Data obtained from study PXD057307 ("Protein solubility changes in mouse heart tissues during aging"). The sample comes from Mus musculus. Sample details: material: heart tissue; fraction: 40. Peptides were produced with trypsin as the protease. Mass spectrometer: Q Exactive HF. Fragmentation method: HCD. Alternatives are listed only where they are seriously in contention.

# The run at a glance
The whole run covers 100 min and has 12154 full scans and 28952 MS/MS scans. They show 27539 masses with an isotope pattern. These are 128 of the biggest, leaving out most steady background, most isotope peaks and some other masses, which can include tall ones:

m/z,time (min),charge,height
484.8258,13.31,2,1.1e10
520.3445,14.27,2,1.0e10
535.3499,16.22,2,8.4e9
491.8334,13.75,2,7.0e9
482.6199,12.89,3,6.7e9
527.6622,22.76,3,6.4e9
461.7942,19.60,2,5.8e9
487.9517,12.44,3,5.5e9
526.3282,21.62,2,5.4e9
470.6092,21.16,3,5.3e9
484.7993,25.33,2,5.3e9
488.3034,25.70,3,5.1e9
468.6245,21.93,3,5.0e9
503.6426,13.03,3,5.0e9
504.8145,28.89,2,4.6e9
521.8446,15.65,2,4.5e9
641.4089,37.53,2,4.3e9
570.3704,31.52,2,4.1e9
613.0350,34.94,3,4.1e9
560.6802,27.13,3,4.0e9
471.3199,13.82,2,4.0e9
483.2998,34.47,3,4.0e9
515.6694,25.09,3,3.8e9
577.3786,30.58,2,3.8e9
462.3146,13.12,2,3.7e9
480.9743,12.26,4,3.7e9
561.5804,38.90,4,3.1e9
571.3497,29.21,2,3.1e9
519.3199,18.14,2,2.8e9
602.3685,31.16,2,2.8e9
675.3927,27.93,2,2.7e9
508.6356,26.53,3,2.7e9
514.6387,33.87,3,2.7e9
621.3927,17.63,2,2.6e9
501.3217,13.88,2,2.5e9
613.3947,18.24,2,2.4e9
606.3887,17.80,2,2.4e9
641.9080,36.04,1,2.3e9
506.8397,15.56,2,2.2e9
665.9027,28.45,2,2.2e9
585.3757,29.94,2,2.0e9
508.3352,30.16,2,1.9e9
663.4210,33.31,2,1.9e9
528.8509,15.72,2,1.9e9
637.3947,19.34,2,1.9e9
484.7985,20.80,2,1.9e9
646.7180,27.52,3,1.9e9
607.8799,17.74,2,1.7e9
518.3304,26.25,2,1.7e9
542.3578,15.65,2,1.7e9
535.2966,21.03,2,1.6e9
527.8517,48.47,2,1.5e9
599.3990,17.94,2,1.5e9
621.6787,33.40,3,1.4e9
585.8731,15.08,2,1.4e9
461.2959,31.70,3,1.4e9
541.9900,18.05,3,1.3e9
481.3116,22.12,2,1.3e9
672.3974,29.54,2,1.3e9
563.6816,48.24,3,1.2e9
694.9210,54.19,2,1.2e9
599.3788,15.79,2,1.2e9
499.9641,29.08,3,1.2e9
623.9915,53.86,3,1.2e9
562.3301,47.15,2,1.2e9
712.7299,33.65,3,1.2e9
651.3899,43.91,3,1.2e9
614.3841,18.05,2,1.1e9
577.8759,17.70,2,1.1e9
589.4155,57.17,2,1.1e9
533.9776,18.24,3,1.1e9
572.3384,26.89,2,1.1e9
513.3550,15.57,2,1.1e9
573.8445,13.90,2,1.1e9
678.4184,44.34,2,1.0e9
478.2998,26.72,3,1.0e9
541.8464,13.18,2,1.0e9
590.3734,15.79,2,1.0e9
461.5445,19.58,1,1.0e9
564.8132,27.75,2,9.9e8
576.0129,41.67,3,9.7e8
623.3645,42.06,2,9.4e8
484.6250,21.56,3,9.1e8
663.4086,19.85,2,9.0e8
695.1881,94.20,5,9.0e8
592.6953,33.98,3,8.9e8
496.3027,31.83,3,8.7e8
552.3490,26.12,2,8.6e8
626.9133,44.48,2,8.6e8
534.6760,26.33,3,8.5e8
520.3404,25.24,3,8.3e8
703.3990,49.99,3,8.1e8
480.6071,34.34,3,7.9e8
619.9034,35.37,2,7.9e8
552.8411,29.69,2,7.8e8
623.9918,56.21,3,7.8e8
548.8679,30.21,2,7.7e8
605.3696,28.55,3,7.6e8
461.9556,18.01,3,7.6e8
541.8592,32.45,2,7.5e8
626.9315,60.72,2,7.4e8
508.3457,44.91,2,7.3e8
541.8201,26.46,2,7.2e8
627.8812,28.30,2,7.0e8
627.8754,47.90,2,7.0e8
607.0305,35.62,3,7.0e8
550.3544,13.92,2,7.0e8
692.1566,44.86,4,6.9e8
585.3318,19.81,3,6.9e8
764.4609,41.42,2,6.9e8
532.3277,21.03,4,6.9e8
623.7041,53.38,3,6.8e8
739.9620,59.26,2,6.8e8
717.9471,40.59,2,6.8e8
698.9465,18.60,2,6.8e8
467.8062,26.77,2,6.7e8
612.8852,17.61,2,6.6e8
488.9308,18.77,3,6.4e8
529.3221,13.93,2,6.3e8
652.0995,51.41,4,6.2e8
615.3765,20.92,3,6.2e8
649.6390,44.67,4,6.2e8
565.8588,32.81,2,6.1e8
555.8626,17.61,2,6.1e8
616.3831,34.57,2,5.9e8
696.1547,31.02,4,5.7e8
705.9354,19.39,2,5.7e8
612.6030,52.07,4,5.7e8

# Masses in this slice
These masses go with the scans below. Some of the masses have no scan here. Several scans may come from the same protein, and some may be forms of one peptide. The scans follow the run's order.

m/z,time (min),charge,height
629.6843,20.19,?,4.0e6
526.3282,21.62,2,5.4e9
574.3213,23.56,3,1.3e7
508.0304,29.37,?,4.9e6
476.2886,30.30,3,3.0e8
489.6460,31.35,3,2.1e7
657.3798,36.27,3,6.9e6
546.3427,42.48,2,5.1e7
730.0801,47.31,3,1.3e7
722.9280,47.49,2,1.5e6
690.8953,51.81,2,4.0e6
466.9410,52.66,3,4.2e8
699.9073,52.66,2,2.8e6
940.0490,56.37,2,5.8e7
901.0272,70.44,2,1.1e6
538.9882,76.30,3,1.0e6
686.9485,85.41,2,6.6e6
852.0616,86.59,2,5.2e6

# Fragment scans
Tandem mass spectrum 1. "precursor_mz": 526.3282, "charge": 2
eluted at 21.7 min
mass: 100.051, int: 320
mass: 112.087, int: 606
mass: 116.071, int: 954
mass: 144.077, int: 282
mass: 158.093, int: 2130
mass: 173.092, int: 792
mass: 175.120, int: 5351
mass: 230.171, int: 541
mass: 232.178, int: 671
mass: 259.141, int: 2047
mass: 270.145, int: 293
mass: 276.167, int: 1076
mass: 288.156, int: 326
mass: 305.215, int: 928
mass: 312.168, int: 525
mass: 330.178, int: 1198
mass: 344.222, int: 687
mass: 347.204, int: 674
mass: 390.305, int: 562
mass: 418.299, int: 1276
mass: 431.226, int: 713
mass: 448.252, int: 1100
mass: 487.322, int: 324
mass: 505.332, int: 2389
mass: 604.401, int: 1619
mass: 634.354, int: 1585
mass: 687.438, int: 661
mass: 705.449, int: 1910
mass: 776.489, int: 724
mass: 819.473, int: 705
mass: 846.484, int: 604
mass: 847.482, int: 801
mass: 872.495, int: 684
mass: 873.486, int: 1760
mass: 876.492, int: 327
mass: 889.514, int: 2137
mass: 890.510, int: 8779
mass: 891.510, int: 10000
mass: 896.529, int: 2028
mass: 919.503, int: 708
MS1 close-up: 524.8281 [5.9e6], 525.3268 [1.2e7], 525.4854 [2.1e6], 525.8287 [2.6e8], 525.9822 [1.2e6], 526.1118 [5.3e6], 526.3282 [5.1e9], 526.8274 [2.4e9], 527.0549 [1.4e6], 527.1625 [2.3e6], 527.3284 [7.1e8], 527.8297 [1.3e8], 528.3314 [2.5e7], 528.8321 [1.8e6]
Best hit: (tmtpro)-LSVTATR (99%)
From: Cytochrome b-c1 complex subunit 2, mitochondrial (Uqcrc2, Q9DB77) (or a close relative)
Annotated peaks:
imm R-NH3	112.087
y1-NH3	158.093
int(TA)	173.092
y1	175.120
y2-NH3	259.141
int(SVT-H2O)	270.145
y2	276.167
int(SVT)	288.156
tag ion	305.215
y3-NH3	330.178
y3	347.204
a1	390.305
b1	418.299
y4-NH3	431.226
y4	448.252
b2-H2O	487.322
b2	505.332
b3	604.401
y6	634.354
b4-H2O	687.438
b4	705.449
b5	776.489

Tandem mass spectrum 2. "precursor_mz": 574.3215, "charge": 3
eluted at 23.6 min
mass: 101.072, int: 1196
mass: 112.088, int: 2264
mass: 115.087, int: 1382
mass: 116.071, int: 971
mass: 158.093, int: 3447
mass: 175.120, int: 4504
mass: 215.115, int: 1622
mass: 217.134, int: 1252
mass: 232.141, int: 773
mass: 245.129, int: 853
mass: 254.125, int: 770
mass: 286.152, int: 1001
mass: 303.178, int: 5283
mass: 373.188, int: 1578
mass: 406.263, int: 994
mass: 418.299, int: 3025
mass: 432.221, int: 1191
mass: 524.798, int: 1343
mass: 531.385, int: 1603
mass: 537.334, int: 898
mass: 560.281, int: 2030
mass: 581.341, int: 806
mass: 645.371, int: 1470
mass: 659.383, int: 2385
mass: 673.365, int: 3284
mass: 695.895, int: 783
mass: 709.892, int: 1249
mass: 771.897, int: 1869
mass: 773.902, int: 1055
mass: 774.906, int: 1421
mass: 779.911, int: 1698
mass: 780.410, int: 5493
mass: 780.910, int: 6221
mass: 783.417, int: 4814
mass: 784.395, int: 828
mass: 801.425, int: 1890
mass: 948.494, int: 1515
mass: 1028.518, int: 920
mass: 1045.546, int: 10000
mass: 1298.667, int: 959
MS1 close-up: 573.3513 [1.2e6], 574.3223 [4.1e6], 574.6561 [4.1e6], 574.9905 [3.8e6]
Best hit: (tmtpro)-TNRPFQLQEAGR (99%)
From: ADP-ribosylhydrolase like 1 (Adprhl1, A0A0N4SVK8)
Annotated peaks:
imm Q	101.072
imm R-NH3	112.088
y1-NH3	158.093
y1	175.120
y2-NH3	215.115
int(PF-CO)	217.134
y2	232.141
int(PF)	245.129
y3-NH3	286.152
y3	303.178
int(PFQ)	373.188
b1	406.263
y4	432.221
b6²⁺	524.798
y5	560.281
b7²⁺	581.341
b8²⁺	645.371
b3-NH3	659.383
y6	673.365
b9²⁺	709.892
y7-H2O	783.417
y7-NH3	784.395
y7	801.425
y8	948.494
y9-NH3	1028.518
y9	1045.546
y11-NH3	1298.667

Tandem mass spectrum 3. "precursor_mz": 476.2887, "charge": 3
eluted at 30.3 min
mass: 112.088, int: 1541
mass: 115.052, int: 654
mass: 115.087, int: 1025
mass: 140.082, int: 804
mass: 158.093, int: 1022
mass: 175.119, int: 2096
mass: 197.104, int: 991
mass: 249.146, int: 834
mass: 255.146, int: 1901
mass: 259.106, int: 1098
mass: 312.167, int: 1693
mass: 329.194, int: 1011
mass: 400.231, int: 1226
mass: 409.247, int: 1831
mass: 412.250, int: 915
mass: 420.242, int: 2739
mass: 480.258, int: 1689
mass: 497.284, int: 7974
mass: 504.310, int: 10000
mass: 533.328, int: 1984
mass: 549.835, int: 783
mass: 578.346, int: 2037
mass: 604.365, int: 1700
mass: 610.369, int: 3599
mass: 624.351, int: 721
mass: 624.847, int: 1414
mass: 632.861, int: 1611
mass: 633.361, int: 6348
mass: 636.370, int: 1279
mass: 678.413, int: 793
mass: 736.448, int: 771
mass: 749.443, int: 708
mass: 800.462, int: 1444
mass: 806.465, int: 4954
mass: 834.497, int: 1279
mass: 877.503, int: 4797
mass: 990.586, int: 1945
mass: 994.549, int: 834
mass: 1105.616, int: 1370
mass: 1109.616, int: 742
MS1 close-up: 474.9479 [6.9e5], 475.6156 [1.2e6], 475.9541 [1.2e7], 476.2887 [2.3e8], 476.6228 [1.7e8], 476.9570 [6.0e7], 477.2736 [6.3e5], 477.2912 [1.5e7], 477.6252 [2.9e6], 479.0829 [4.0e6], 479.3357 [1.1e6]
Best hit: (tmtpro)-DLAGRLPAGPR (99%)
From: Prohibitin-2 (Phb2, O35129)
Annotated peaks:
imm R-NH3	112.088
y1-NH3	158.093
y1	175.119
y5²⁺	249.146
y2-NH3	255.146
y3-NH3	312.167
y3	329.194
y4	400.231
b5²⁺	409.247
y8²⁺	412.250
b1	420.242
y5-NH3	480.258
y5	497.284
y10²⁺	504.310
b2	533.328
b8²⁺	549.835
b9²⁺	578.346
b3	604.365
y6	610.369
y7-NH3	749.443
b5-NH3	800.462
y8-NH3	806.465
y9-NH3	877.503
y10-NH3	990.586

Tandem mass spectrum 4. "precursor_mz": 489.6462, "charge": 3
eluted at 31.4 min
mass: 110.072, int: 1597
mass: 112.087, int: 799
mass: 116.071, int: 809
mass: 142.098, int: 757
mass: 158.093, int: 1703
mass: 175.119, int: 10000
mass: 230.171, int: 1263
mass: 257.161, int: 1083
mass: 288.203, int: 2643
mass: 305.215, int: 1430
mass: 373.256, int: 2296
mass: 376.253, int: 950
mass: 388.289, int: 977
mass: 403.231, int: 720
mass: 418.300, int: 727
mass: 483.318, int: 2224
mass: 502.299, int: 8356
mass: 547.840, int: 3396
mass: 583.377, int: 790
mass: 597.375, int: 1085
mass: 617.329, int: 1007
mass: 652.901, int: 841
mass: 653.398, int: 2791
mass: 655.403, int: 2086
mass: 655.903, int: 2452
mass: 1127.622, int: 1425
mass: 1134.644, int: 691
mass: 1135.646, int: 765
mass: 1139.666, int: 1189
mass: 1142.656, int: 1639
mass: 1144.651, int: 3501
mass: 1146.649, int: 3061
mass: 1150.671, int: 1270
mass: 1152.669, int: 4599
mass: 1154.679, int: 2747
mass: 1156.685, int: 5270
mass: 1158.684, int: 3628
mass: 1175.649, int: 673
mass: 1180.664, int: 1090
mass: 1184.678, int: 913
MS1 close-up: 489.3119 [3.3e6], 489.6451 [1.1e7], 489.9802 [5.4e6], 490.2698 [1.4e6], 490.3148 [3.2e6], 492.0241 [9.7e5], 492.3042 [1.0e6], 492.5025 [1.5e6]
Best hit: (tmtpro)-LK(tmtpro)DEVVR (99%)
From: Structural maintenance of chromosomes protein 1A (Smc1a, Q9CU62)
Annotated peaks:
imm R-NH3	112.087
y1-NH3	158.093
y1	175.119
y2-NH3	257.161
tag ion	305.215
y3	373.256
b1	418.300
b3²⁺	483.318
y4	502.299
b4²⁺	547.840
b5²⁺	597.375
y5	617.329

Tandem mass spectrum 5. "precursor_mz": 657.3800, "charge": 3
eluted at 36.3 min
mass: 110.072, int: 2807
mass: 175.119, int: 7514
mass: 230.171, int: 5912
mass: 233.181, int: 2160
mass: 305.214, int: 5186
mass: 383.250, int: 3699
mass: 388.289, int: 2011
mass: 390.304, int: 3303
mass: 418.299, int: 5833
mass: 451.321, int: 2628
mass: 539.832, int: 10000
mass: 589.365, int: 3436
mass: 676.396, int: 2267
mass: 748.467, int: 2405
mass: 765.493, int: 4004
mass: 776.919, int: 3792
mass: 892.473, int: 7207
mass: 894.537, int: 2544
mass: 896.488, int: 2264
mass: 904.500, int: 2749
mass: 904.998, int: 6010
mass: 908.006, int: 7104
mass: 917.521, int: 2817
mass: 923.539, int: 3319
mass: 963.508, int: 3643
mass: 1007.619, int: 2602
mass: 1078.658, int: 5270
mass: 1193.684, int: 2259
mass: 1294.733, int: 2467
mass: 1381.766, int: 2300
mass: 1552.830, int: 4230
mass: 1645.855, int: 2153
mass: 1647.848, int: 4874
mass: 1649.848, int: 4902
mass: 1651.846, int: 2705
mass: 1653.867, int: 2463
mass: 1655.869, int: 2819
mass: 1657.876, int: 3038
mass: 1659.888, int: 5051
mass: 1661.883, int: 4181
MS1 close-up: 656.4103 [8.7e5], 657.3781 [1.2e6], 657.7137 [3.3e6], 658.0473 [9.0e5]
Best hit: (tmtpro)-LGNSTDALESAK(tmtpro)R (99%)
From: Peroxisomal membrane protein 11B (Pex11b, Q9Z210)
Annotated peaks:
y1	175.119
tag ion	305.214
y4²⁺	383.250
a1	390.304
b1	418.299
y7²⁺	539.832
b3	589.365
b4	676.396
y4-NH3	748.467
y4	765.493
y12²⁺	776.919
b6	892.473
y5	894.537
b7	963.508
y6	1007.619
y7	1078.658
y8	1193.684
y9	1294.733
y10	1381.766
y12	1552.830

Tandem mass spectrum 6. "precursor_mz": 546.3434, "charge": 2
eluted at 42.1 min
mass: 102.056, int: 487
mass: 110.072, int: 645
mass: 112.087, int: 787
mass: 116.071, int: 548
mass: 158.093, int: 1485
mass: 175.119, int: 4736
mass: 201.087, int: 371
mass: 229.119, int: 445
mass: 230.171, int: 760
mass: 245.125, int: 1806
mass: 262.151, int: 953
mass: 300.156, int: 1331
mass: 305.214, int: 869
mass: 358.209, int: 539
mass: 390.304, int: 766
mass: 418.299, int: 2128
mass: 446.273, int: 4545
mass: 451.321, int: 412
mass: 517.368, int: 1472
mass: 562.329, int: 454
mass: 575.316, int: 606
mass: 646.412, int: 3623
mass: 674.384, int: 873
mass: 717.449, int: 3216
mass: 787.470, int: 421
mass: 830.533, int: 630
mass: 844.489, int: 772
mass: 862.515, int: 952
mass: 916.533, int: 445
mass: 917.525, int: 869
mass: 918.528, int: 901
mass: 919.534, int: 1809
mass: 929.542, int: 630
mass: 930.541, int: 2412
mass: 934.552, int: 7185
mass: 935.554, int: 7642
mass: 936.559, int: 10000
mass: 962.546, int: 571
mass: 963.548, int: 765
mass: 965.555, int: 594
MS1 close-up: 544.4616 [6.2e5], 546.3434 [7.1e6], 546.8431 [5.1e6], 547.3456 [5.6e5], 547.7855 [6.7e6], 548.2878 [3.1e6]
Best hit: (tmtpro)-LVEAISR (99%)
From: Cytoplasmic dynein 1 heavy chain 1 (Dync1h1, Q9JHU4)
Annotated peaks:
imm E	102.056
imm R-NH3	112.087
y1-NH3	158.093
y1	175.119
y2-NH3	245.125
y2	262.151
int(VEA)	300.156
tag ion	305.214
y3-NH3	358.209
a1	390.304
b1	418.299
y4	446.273
b2	517.368
y5	575.316
b3	646.412
y6	674.384
b4	717.449
b5	830.533

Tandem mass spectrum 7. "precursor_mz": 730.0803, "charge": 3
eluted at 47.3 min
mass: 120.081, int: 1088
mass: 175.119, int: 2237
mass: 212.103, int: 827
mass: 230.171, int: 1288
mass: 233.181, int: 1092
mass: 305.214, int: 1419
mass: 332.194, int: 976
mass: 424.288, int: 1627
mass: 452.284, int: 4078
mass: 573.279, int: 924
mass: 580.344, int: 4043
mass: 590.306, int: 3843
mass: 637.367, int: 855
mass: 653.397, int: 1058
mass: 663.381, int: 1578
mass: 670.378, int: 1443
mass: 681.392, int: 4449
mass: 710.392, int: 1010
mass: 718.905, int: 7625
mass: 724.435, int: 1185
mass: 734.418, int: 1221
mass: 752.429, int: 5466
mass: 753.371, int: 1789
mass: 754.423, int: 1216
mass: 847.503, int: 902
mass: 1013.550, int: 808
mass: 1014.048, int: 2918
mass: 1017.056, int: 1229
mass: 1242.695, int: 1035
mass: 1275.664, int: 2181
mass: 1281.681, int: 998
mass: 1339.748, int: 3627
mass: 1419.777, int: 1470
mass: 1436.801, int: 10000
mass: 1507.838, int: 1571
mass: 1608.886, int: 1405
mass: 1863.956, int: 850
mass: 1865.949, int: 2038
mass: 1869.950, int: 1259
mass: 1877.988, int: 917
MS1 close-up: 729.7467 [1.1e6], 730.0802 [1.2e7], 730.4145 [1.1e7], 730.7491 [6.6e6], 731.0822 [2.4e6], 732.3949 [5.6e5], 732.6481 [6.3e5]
Best hit: (tmtpro)-FQTAPPGK(tmtpro)YPNGFR (99%)
From: Mitochondrial carnitine/acylcarnitine carrier protein (Slc25a20, Q9Z2Z6)
Annotated peaks:
imm F	120.081
y1	175.119
int(PN)	212.103
tag ion	305.214
a1	424.288
b1	452.284
y5-NH3	573.279
b2	580.344
y5	590.306
a3	653.397
b3-H2O	663.381
y9²⁺	670.378
b3	681.392
y10-NH3²⁺	710.392
y10²⁺	718.905
a4	724.435
b4-H2O	734.418
b4	752.429
y6	753.371
y11²⁺	754.423
int(PPGK(tmtpro)Y)	847.503
y8	1242.695
y9	1339.748
y10-NH3	1419.777
y10	1436.801
y11	1507.838
y12	1608.886

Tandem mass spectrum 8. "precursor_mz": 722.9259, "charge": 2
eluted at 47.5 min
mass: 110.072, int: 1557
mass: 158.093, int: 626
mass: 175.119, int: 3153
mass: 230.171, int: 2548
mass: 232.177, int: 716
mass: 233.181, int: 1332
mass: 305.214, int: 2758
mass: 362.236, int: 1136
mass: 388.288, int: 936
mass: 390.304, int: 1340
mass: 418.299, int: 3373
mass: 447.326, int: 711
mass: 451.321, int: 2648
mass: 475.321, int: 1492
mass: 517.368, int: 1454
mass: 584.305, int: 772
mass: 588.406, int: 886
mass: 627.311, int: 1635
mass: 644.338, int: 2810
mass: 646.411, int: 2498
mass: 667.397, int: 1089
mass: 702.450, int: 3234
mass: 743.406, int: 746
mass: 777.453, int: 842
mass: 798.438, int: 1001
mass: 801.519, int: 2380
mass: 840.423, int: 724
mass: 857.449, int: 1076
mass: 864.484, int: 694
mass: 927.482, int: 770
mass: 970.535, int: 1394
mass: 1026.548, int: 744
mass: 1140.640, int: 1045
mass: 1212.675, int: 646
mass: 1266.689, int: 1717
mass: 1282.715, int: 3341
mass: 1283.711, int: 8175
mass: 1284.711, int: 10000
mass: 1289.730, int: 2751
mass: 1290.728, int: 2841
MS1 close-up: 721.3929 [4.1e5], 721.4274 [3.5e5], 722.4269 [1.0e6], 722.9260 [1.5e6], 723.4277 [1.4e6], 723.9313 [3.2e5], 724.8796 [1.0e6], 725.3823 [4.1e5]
Best hit: (tmtpro)-GIINVPVGSER (99%)
From: Golgi membrane protein 1 (Golm1, Q91XA2)
Annotated peaks:
y1-NH3	158.093
y1	175.119
tag ion	305.214
b1	362.236
a2	447.326
b2	475.321
b3	588.406
y6-NH3	627.311
y6	644.338
b4	702.450
y7	743.406
b5	801.519
y8-NH3	840.423
y8	857.449
y9	970.535

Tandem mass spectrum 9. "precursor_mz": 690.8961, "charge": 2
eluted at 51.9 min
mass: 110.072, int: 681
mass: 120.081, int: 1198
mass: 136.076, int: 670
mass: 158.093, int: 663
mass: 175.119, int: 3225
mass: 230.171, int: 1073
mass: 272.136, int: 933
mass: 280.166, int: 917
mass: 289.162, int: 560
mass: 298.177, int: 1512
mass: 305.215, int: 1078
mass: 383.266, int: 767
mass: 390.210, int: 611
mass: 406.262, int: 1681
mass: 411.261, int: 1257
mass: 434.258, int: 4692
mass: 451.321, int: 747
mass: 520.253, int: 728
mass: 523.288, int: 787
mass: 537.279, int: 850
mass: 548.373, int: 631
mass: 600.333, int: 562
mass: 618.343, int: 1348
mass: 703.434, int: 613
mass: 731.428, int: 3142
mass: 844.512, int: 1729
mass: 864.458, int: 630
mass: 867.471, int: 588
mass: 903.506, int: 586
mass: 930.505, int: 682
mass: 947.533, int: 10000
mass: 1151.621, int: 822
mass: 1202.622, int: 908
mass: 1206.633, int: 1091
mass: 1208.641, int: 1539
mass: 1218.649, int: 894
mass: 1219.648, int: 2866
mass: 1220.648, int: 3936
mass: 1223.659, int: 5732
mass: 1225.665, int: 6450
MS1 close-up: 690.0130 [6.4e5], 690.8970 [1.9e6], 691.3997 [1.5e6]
Best hit: (tmtpro)-EPSLIFTNR (99%)
From: Very low-density lipoprotein receptor (Vldlr, P98156)
Annotated peaks:
imm F	120.081
y1-NH3	158.093
y1	175.119
y2-NH3	272.136
int(PSL-H2O)	280.166
y2	289.162
int(PSL)	298.177
tag ion	305.215
y3	390.210
a1	406.262
int(PSLI)	411.261
b1	434.258
y4-NH3	520.253
y4	537.279
b3-H2O	600.333
b3	618.343
a4	703.434
b4	731.428
b5	844.512
y8-NH3	930.505
y8	947.533

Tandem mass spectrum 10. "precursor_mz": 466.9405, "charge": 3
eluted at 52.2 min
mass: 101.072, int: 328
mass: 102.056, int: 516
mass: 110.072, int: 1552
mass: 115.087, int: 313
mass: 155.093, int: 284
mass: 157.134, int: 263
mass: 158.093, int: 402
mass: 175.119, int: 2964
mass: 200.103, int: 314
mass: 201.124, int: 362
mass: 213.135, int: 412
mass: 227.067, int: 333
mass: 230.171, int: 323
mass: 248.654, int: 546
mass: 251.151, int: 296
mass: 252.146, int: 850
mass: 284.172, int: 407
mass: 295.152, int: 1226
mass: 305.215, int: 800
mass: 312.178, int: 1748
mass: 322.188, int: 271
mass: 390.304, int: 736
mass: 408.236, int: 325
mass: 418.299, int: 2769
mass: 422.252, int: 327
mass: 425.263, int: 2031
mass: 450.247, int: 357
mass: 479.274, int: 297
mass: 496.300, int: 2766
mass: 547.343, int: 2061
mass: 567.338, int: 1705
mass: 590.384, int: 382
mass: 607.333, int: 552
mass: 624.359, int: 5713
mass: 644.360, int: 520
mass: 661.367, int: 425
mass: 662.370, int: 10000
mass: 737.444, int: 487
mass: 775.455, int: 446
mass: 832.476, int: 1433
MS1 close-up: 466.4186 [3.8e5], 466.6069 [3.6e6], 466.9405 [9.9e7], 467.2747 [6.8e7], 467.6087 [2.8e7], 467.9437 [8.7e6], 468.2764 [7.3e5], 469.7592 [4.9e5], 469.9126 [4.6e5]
Best hit: (tmtpro)-LEDLGAALHR (99%)
From: ADP-ribosylhydrolase like 1 (Adprhl1, A0A0N4SVK8)
Annotated peaks:
imm E	102.056
imm H	110.072
y1-NH3	158.093
y1	175.119
int(GAA)	200.103
y3²⁺	213.135
y4²⁺	248.654
int(LH)	251.151
y5²⁺	284.172
y2-NH3	295.152
tag ion	305.215
y2	312.178
int(ALH)	322.188
a1	390.304
y3-NH3	408.236
b1	418.299
y3	425.263
y4-NH3	479.274
y4	496.300
b2	547.343
y5	567.338
y6-NH3	607.333
y6	624.359
b3-H2O	644.360
b3	662.370
y7	737.444
b4	775.455
b5	832.476

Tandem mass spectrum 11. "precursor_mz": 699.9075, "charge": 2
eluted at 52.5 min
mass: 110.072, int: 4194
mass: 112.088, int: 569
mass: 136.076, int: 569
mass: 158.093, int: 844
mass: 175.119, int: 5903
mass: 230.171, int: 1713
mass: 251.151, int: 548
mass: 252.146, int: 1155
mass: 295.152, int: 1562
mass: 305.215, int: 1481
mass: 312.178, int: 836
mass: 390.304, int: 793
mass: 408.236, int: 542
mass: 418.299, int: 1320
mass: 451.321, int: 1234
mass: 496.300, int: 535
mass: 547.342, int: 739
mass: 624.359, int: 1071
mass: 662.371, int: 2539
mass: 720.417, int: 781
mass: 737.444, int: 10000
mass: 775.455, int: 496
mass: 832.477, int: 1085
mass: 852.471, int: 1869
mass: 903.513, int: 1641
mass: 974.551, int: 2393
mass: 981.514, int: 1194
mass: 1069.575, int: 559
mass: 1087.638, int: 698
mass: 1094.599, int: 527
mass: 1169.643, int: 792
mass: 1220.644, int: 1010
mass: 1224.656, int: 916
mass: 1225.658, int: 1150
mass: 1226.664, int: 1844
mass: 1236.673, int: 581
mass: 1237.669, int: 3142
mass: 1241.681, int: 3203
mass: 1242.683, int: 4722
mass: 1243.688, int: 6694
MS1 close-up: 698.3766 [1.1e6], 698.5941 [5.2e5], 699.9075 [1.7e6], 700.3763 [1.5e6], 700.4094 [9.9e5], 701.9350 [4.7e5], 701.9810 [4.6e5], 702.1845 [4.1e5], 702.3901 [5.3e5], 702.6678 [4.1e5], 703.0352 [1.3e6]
The same neutral mass as scan 10, at another charge and at about the same time. The peaks in common include scan 10's b3, b4, b5, y1, y2, y4, y6 and y7.
Best hit: (tmtpro)-LEDLGAALHR (99%)
From: ADP-ribosylhydrolase like 1 (Adprhl1, A0A0N4SVK8)
Annotated peaks:
imm H	110.072
imm R-NH3	112.088
y1-NH3	158.093
y1	175.119
int(LH)	251.151
y2-NH3	295.152
tag ion	305.215
y2	312.178
a1	390.304
y3-NH3	408.236
b1	418.299
y4	496.300
b2	547.342
y6	624.359
b3	662.371
y7-NH3	720.417
y7	737.444
b4	775.455
b5	832.477
y8	852.471
b6	903.513
b7	974.551
y9	981.514
b8	1087.638

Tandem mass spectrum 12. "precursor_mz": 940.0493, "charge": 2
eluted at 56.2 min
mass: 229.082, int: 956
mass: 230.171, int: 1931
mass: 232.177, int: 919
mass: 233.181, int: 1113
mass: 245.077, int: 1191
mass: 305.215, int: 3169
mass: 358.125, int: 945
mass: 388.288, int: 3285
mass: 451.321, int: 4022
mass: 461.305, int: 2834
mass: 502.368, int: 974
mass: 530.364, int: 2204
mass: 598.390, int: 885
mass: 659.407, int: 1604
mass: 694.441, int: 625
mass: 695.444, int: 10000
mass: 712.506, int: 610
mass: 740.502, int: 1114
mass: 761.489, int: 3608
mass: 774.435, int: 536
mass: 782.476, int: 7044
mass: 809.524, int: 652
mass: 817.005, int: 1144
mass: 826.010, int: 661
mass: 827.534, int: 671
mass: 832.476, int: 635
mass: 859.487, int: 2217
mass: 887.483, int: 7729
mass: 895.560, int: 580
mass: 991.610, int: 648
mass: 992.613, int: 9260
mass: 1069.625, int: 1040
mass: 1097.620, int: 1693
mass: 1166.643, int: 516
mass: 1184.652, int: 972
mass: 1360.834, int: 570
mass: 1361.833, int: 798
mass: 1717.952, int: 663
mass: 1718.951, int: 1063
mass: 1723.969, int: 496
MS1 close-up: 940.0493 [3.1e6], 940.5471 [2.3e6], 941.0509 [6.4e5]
Best hit: (ac)-ADEPK(tmtpro)PISPFK(tmtpro) (99%)
From: Mitochondrial carnitine/acylcarnitine carrier protein (Slc25a20, Q9Z2Z6)
Annotated peaks:
b2	229.082
int(DE)	245.077
tag ion	305.215
b3	358.125
y1	451.321
int(PK(tmtpro)-CO)	502.368
int(PK(tmtpro))	530.364
y2	598.390
int(EPK(tmtpro))	659.407
y3	695.444
int(PK(tmtpro)PI)	740.502
y8²⁺	761.489
int(DEPK(tmtpro))	774.435
y4	782.476
y9-H2O²⁺	817.005
y9²⁺	826.010
int(PK(tmtpro)PIS)	827.534
a5	859.487
b5	887.483
y5	895.560
y6	992.613
a7	1069.625
b7	1097.620
b8-H2O	1166.643
b8	1184.652

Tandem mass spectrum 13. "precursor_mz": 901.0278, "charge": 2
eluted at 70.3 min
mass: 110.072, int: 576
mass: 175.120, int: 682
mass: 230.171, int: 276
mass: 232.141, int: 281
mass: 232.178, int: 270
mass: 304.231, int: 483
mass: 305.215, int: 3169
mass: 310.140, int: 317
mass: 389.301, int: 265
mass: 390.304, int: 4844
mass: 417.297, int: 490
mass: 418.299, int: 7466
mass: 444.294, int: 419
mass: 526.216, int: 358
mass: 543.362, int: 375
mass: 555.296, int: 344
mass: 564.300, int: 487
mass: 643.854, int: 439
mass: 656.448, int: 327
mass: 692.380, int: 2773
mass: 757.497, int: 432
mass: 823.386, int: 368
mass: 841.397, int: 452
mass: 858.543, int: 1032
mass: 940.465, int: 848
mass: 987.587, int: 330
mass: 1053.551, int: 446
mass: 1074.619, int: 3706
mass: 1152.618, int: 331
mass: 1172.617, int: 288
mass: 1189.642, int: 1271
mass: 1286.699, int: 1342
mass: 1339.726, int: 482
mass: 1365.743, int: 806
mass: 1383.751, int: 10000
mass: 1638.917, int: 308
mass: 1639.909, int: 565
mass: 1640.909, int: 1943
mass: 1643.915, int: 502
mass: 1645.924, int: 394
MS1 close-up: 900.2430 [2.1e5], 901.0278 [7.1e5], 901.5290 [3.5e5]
Best hit: (tmtpro)-IPPDSETTLVLVGR (99%)
From: Band 3 anion transport protein (Slc4a1, P04919)
Annotated peaks:
y1	175.120
y2	232.141
tag ion	305.215
int(PPD)	310.140
a1	390.304
b1	418.299
y4	444.294
int(PPDSE)	526.216
y5	543.362
y12²⁺	643.854
y6	656.448
y13²⁺	692.380
y7	757.497
y8	858.543
y9	987.587
y10	1074.619
y11-NH3	1172.617
y11	1189.642
y12	1286.699
y13-H2O	1365.743
y13	1383.751

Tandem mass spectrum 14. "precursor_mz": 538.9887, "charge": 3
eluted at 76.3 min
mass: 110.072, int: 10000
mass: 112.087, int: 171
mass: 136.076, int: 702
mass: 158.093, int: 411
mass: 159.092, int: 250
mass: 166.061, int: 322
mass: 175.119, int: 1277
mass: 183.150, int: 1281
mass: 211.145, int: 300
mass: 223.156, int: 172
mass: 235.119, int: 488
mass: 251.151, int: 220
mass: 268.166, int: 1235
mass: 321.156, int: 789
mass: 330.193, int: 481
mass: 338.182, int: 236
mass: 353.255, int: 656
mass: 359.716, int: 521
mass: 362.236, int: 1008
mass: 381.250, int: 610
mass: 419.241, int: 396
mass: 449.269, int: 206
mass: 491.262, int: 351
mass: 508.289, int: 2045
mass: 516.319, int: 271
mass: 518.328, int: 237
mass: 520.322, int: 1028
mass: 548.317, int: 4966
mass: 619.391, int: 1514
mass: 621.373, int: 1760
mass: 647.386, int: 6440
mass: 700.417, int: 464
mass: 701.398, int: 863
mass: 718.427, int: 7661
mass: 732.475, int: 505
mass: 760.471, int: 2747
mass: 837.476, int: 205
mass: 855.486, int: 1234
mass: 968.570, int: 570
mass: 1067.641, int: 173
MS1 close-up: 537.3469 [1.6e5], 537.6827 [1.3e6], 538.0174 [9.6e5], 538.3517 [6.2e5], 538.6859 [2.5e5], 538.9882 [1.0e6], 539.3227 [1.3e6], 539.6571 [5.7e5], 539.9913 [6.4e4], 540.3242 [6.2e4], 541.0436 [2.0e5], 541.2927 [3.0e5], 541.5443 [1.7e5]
Best hit: (tmtpro)-GWVIHPLGLYR (99%)
From: Band 3 anion transport protein (Slc4a1, P04919)
Annotated peaks:
imm H	110.072
imm R-NH3	112.087
imm Y	136.076
y1-NH3	158.093
imm W	159.092
y1	175.119
int(PL-CO)	183.150
int(PL)	211.145
int(IH-CO)	223.156
int(HP)	235.119
int(IH)	251.151
int(PLG)	268.166
y2-NH3	321.156
y2	338.182
y6²⁺	359.716
b1	362.236
int(PLGL)	381.250
b5²⁺	449.269
y4-NH3	491.262
y4	508.289
a2	520.322
b2	548.317
a3	619.391
y5	621.373
b3	647.386
y6-NH3	701.398
y6	718.427
a4	732.475
b4	760.471
y7	855.486
y8	968.570
y9	1067.641

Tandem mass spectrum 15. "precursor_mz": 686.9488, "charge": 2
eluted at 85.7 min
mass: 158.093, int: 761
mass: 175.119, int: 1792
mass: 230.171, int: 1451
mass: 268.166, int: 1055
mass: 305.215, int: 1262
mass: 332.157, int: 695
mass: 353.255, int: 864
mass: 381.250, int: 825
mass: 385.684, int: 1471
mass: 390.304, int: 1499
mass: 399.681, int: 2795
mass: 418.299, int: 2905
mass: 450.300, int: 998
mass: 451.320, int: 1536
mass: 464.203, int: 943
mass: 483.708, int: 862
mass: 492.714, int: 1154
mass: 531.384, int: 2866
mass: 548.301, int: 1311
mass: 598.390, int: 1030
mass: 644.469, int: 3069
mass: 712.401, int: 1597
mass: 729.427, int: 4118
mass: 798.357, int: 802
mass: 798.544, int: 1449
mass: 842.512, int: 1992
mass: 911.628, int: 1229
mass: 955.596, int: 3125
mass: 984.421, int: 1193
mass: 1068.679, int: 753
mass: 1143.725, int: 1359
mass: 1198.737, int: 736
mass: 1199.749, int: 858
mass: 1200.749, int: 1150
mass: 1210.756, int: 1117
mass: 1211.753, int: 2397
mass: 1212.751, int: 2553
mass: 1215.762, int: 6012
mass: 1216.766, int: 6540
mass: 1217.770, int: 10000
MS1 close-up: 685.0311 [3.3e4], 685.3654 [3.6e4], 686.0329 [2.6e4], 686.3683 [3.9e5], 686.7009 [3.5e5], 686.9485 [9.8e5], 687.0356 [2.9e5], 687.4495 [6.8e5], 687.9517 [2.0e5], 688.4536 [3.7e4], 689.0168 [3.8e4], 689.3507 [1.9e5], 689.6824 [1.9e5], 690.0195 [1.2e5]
Best hit: (tmtpro)-LILPGLISSR (99%)
From: Methanethiol oxidase (Selenbp1, P17563) (or a close relative)
Annotated peaks:
y1-NH3	158.093
y1	175.119
int(LPG)	268.166
tag ion	305.215
y3-NH3	332.157
int(ILPG)	381.250
a1	390.304
b1	418.299
b2	531.384
b3	644.469
y7-NH3	712.401
y7	729.427
b5	798.544
y8	842.512
b6	911.628
y9	955.596

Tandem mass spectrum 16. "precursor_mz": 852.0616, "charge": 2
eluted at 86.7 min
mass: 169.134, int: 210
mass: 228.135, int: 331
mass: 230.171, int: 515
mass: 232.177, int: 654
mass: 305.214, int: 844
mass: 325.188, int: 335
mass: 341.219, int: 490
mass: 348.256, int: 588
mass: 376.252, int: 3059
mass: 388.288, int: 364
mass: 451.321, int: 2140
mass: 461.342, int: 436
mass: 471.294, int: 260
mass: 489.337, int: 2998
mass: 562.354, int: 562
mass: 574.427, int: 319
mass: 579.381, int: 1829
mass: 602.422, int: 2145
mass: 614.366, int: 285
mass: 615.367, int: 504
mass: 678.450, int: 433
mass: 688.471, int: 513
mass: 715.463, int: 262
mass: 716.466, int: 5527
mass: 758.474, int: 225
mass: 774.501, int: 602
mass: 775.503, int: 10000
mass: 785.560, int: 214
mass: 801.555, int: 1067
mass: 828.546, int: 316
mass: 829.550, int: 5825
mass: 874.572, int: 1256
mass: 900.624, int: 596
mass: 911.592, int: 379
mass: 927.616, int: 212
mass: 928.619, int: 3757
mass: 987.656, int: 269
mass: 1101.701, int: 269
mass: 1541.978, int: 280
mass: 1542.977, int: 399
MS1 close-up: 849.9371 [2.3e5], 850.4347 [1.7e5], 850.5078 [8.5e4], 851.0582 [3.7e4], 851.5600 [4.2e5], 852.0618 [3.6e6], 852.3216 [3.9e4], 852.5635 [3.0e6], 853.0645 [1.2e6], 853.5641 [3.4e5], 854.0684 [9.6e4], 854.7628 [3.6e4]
Best hit: (tmtpro)-ALLNLVPVQK(tmtpro) (99%)
From: Band 3 anion transport protein (Slc4a1, P04919)
Annotated peaks:
int(LN)	228.135
tag ion	305.214
int(PVQ)	325.188
int(LLN)	341.219
a1	348.256
b1	376.252
y1	451.321
a2	461.342
b2	489.337
y2-NH3	562.354
a3	574.427
y2	579.381
b3	602.422
y3	678.450
a4	688.471
b4	716.466
y4-NH3	758.474
y4	775.503
a5	801.555
b5	829.550
y5	874.572
a6	900.624
b6-NH3	911.592
b6	928.619
y6	987.656
y7	1101.701

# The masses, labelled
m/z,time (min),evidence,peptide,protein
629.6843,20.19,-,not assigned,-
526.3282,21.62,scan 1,(tmtpro)-LSVTATR,Uqcrc2 (or a close relative)
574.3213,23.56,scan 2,(tmtpro)-TNRPFQLQEAGR,Adprhl1
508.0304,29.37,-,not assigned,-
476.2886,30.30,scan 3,(tmtpro)-DLAGRLPAGPR,Phb2
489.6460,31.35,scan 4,(tmtpro)-LK(tmtpro)DEVVR,Smc1a
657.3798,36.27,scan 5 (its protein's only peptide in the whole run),(tmtpro)-LGNSTDALESAK(tmtpro)R,Pex11b (rests on one peptide)
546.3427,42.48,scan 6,(tmtpro)-LVEAISR,Dync1h1
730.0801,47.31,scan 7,(tmtpro)-FQTAPPGK(tmtpro)YPNGFR,Slc25a20
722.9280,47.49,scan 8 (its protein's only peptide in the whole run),(tmtpro)-GIINVPVGSER,Golm1 (rests on one peptide)
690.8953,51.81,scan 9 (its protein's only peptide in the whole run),(tmtpro)-EPSLIFTNR,Vldlr (rests on one peptide)
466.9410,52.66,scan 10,(tmtpro)-LEDLGAALHR,Adprhl1
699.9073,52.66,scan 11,(tmtpro)-LEDLGAALHR,Adprhl1
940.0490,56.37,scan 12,(ac)-ADEPK(tmtpro)PISPFK(tmtpro),Slc25a20
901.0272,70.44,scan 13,(tmtpro)-IPPDSETTLVLVGR,Slc4a1
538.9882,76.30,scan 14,(tmtpro)-GWVIHPLGLYR,Slc4a1
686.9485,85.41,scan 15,(tmtpro)-LILPGLISSR,Selenbp1 (or a close relative)
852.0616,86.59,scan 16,(tmtpro)-ALLNLVPVQK(tmtpro),Slc4a1

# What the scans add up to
- Scans 2, 10 and 11: 2 peptides of ADP-ribosylhydrolase like 1 (Adprhl1, A0A0N4SVK8). These scans cover residues 338-347 and 411-422 of its 1697 residues.
- Scans 7 and 12: 2 peptides of Mitochondrial carnitine/acylcarnitine carrier protein (Slc25a20, Q9Z2Z6). These scans cover residues 2-12 and 237-250 of its 301 residues.
- Scans 13, 14 and 16: 3 peptides of Band 3 anion transport protein (Slc4a1, P04919). These scans cover residues 233-246, 344-353 and 665-675 of its 929 residues.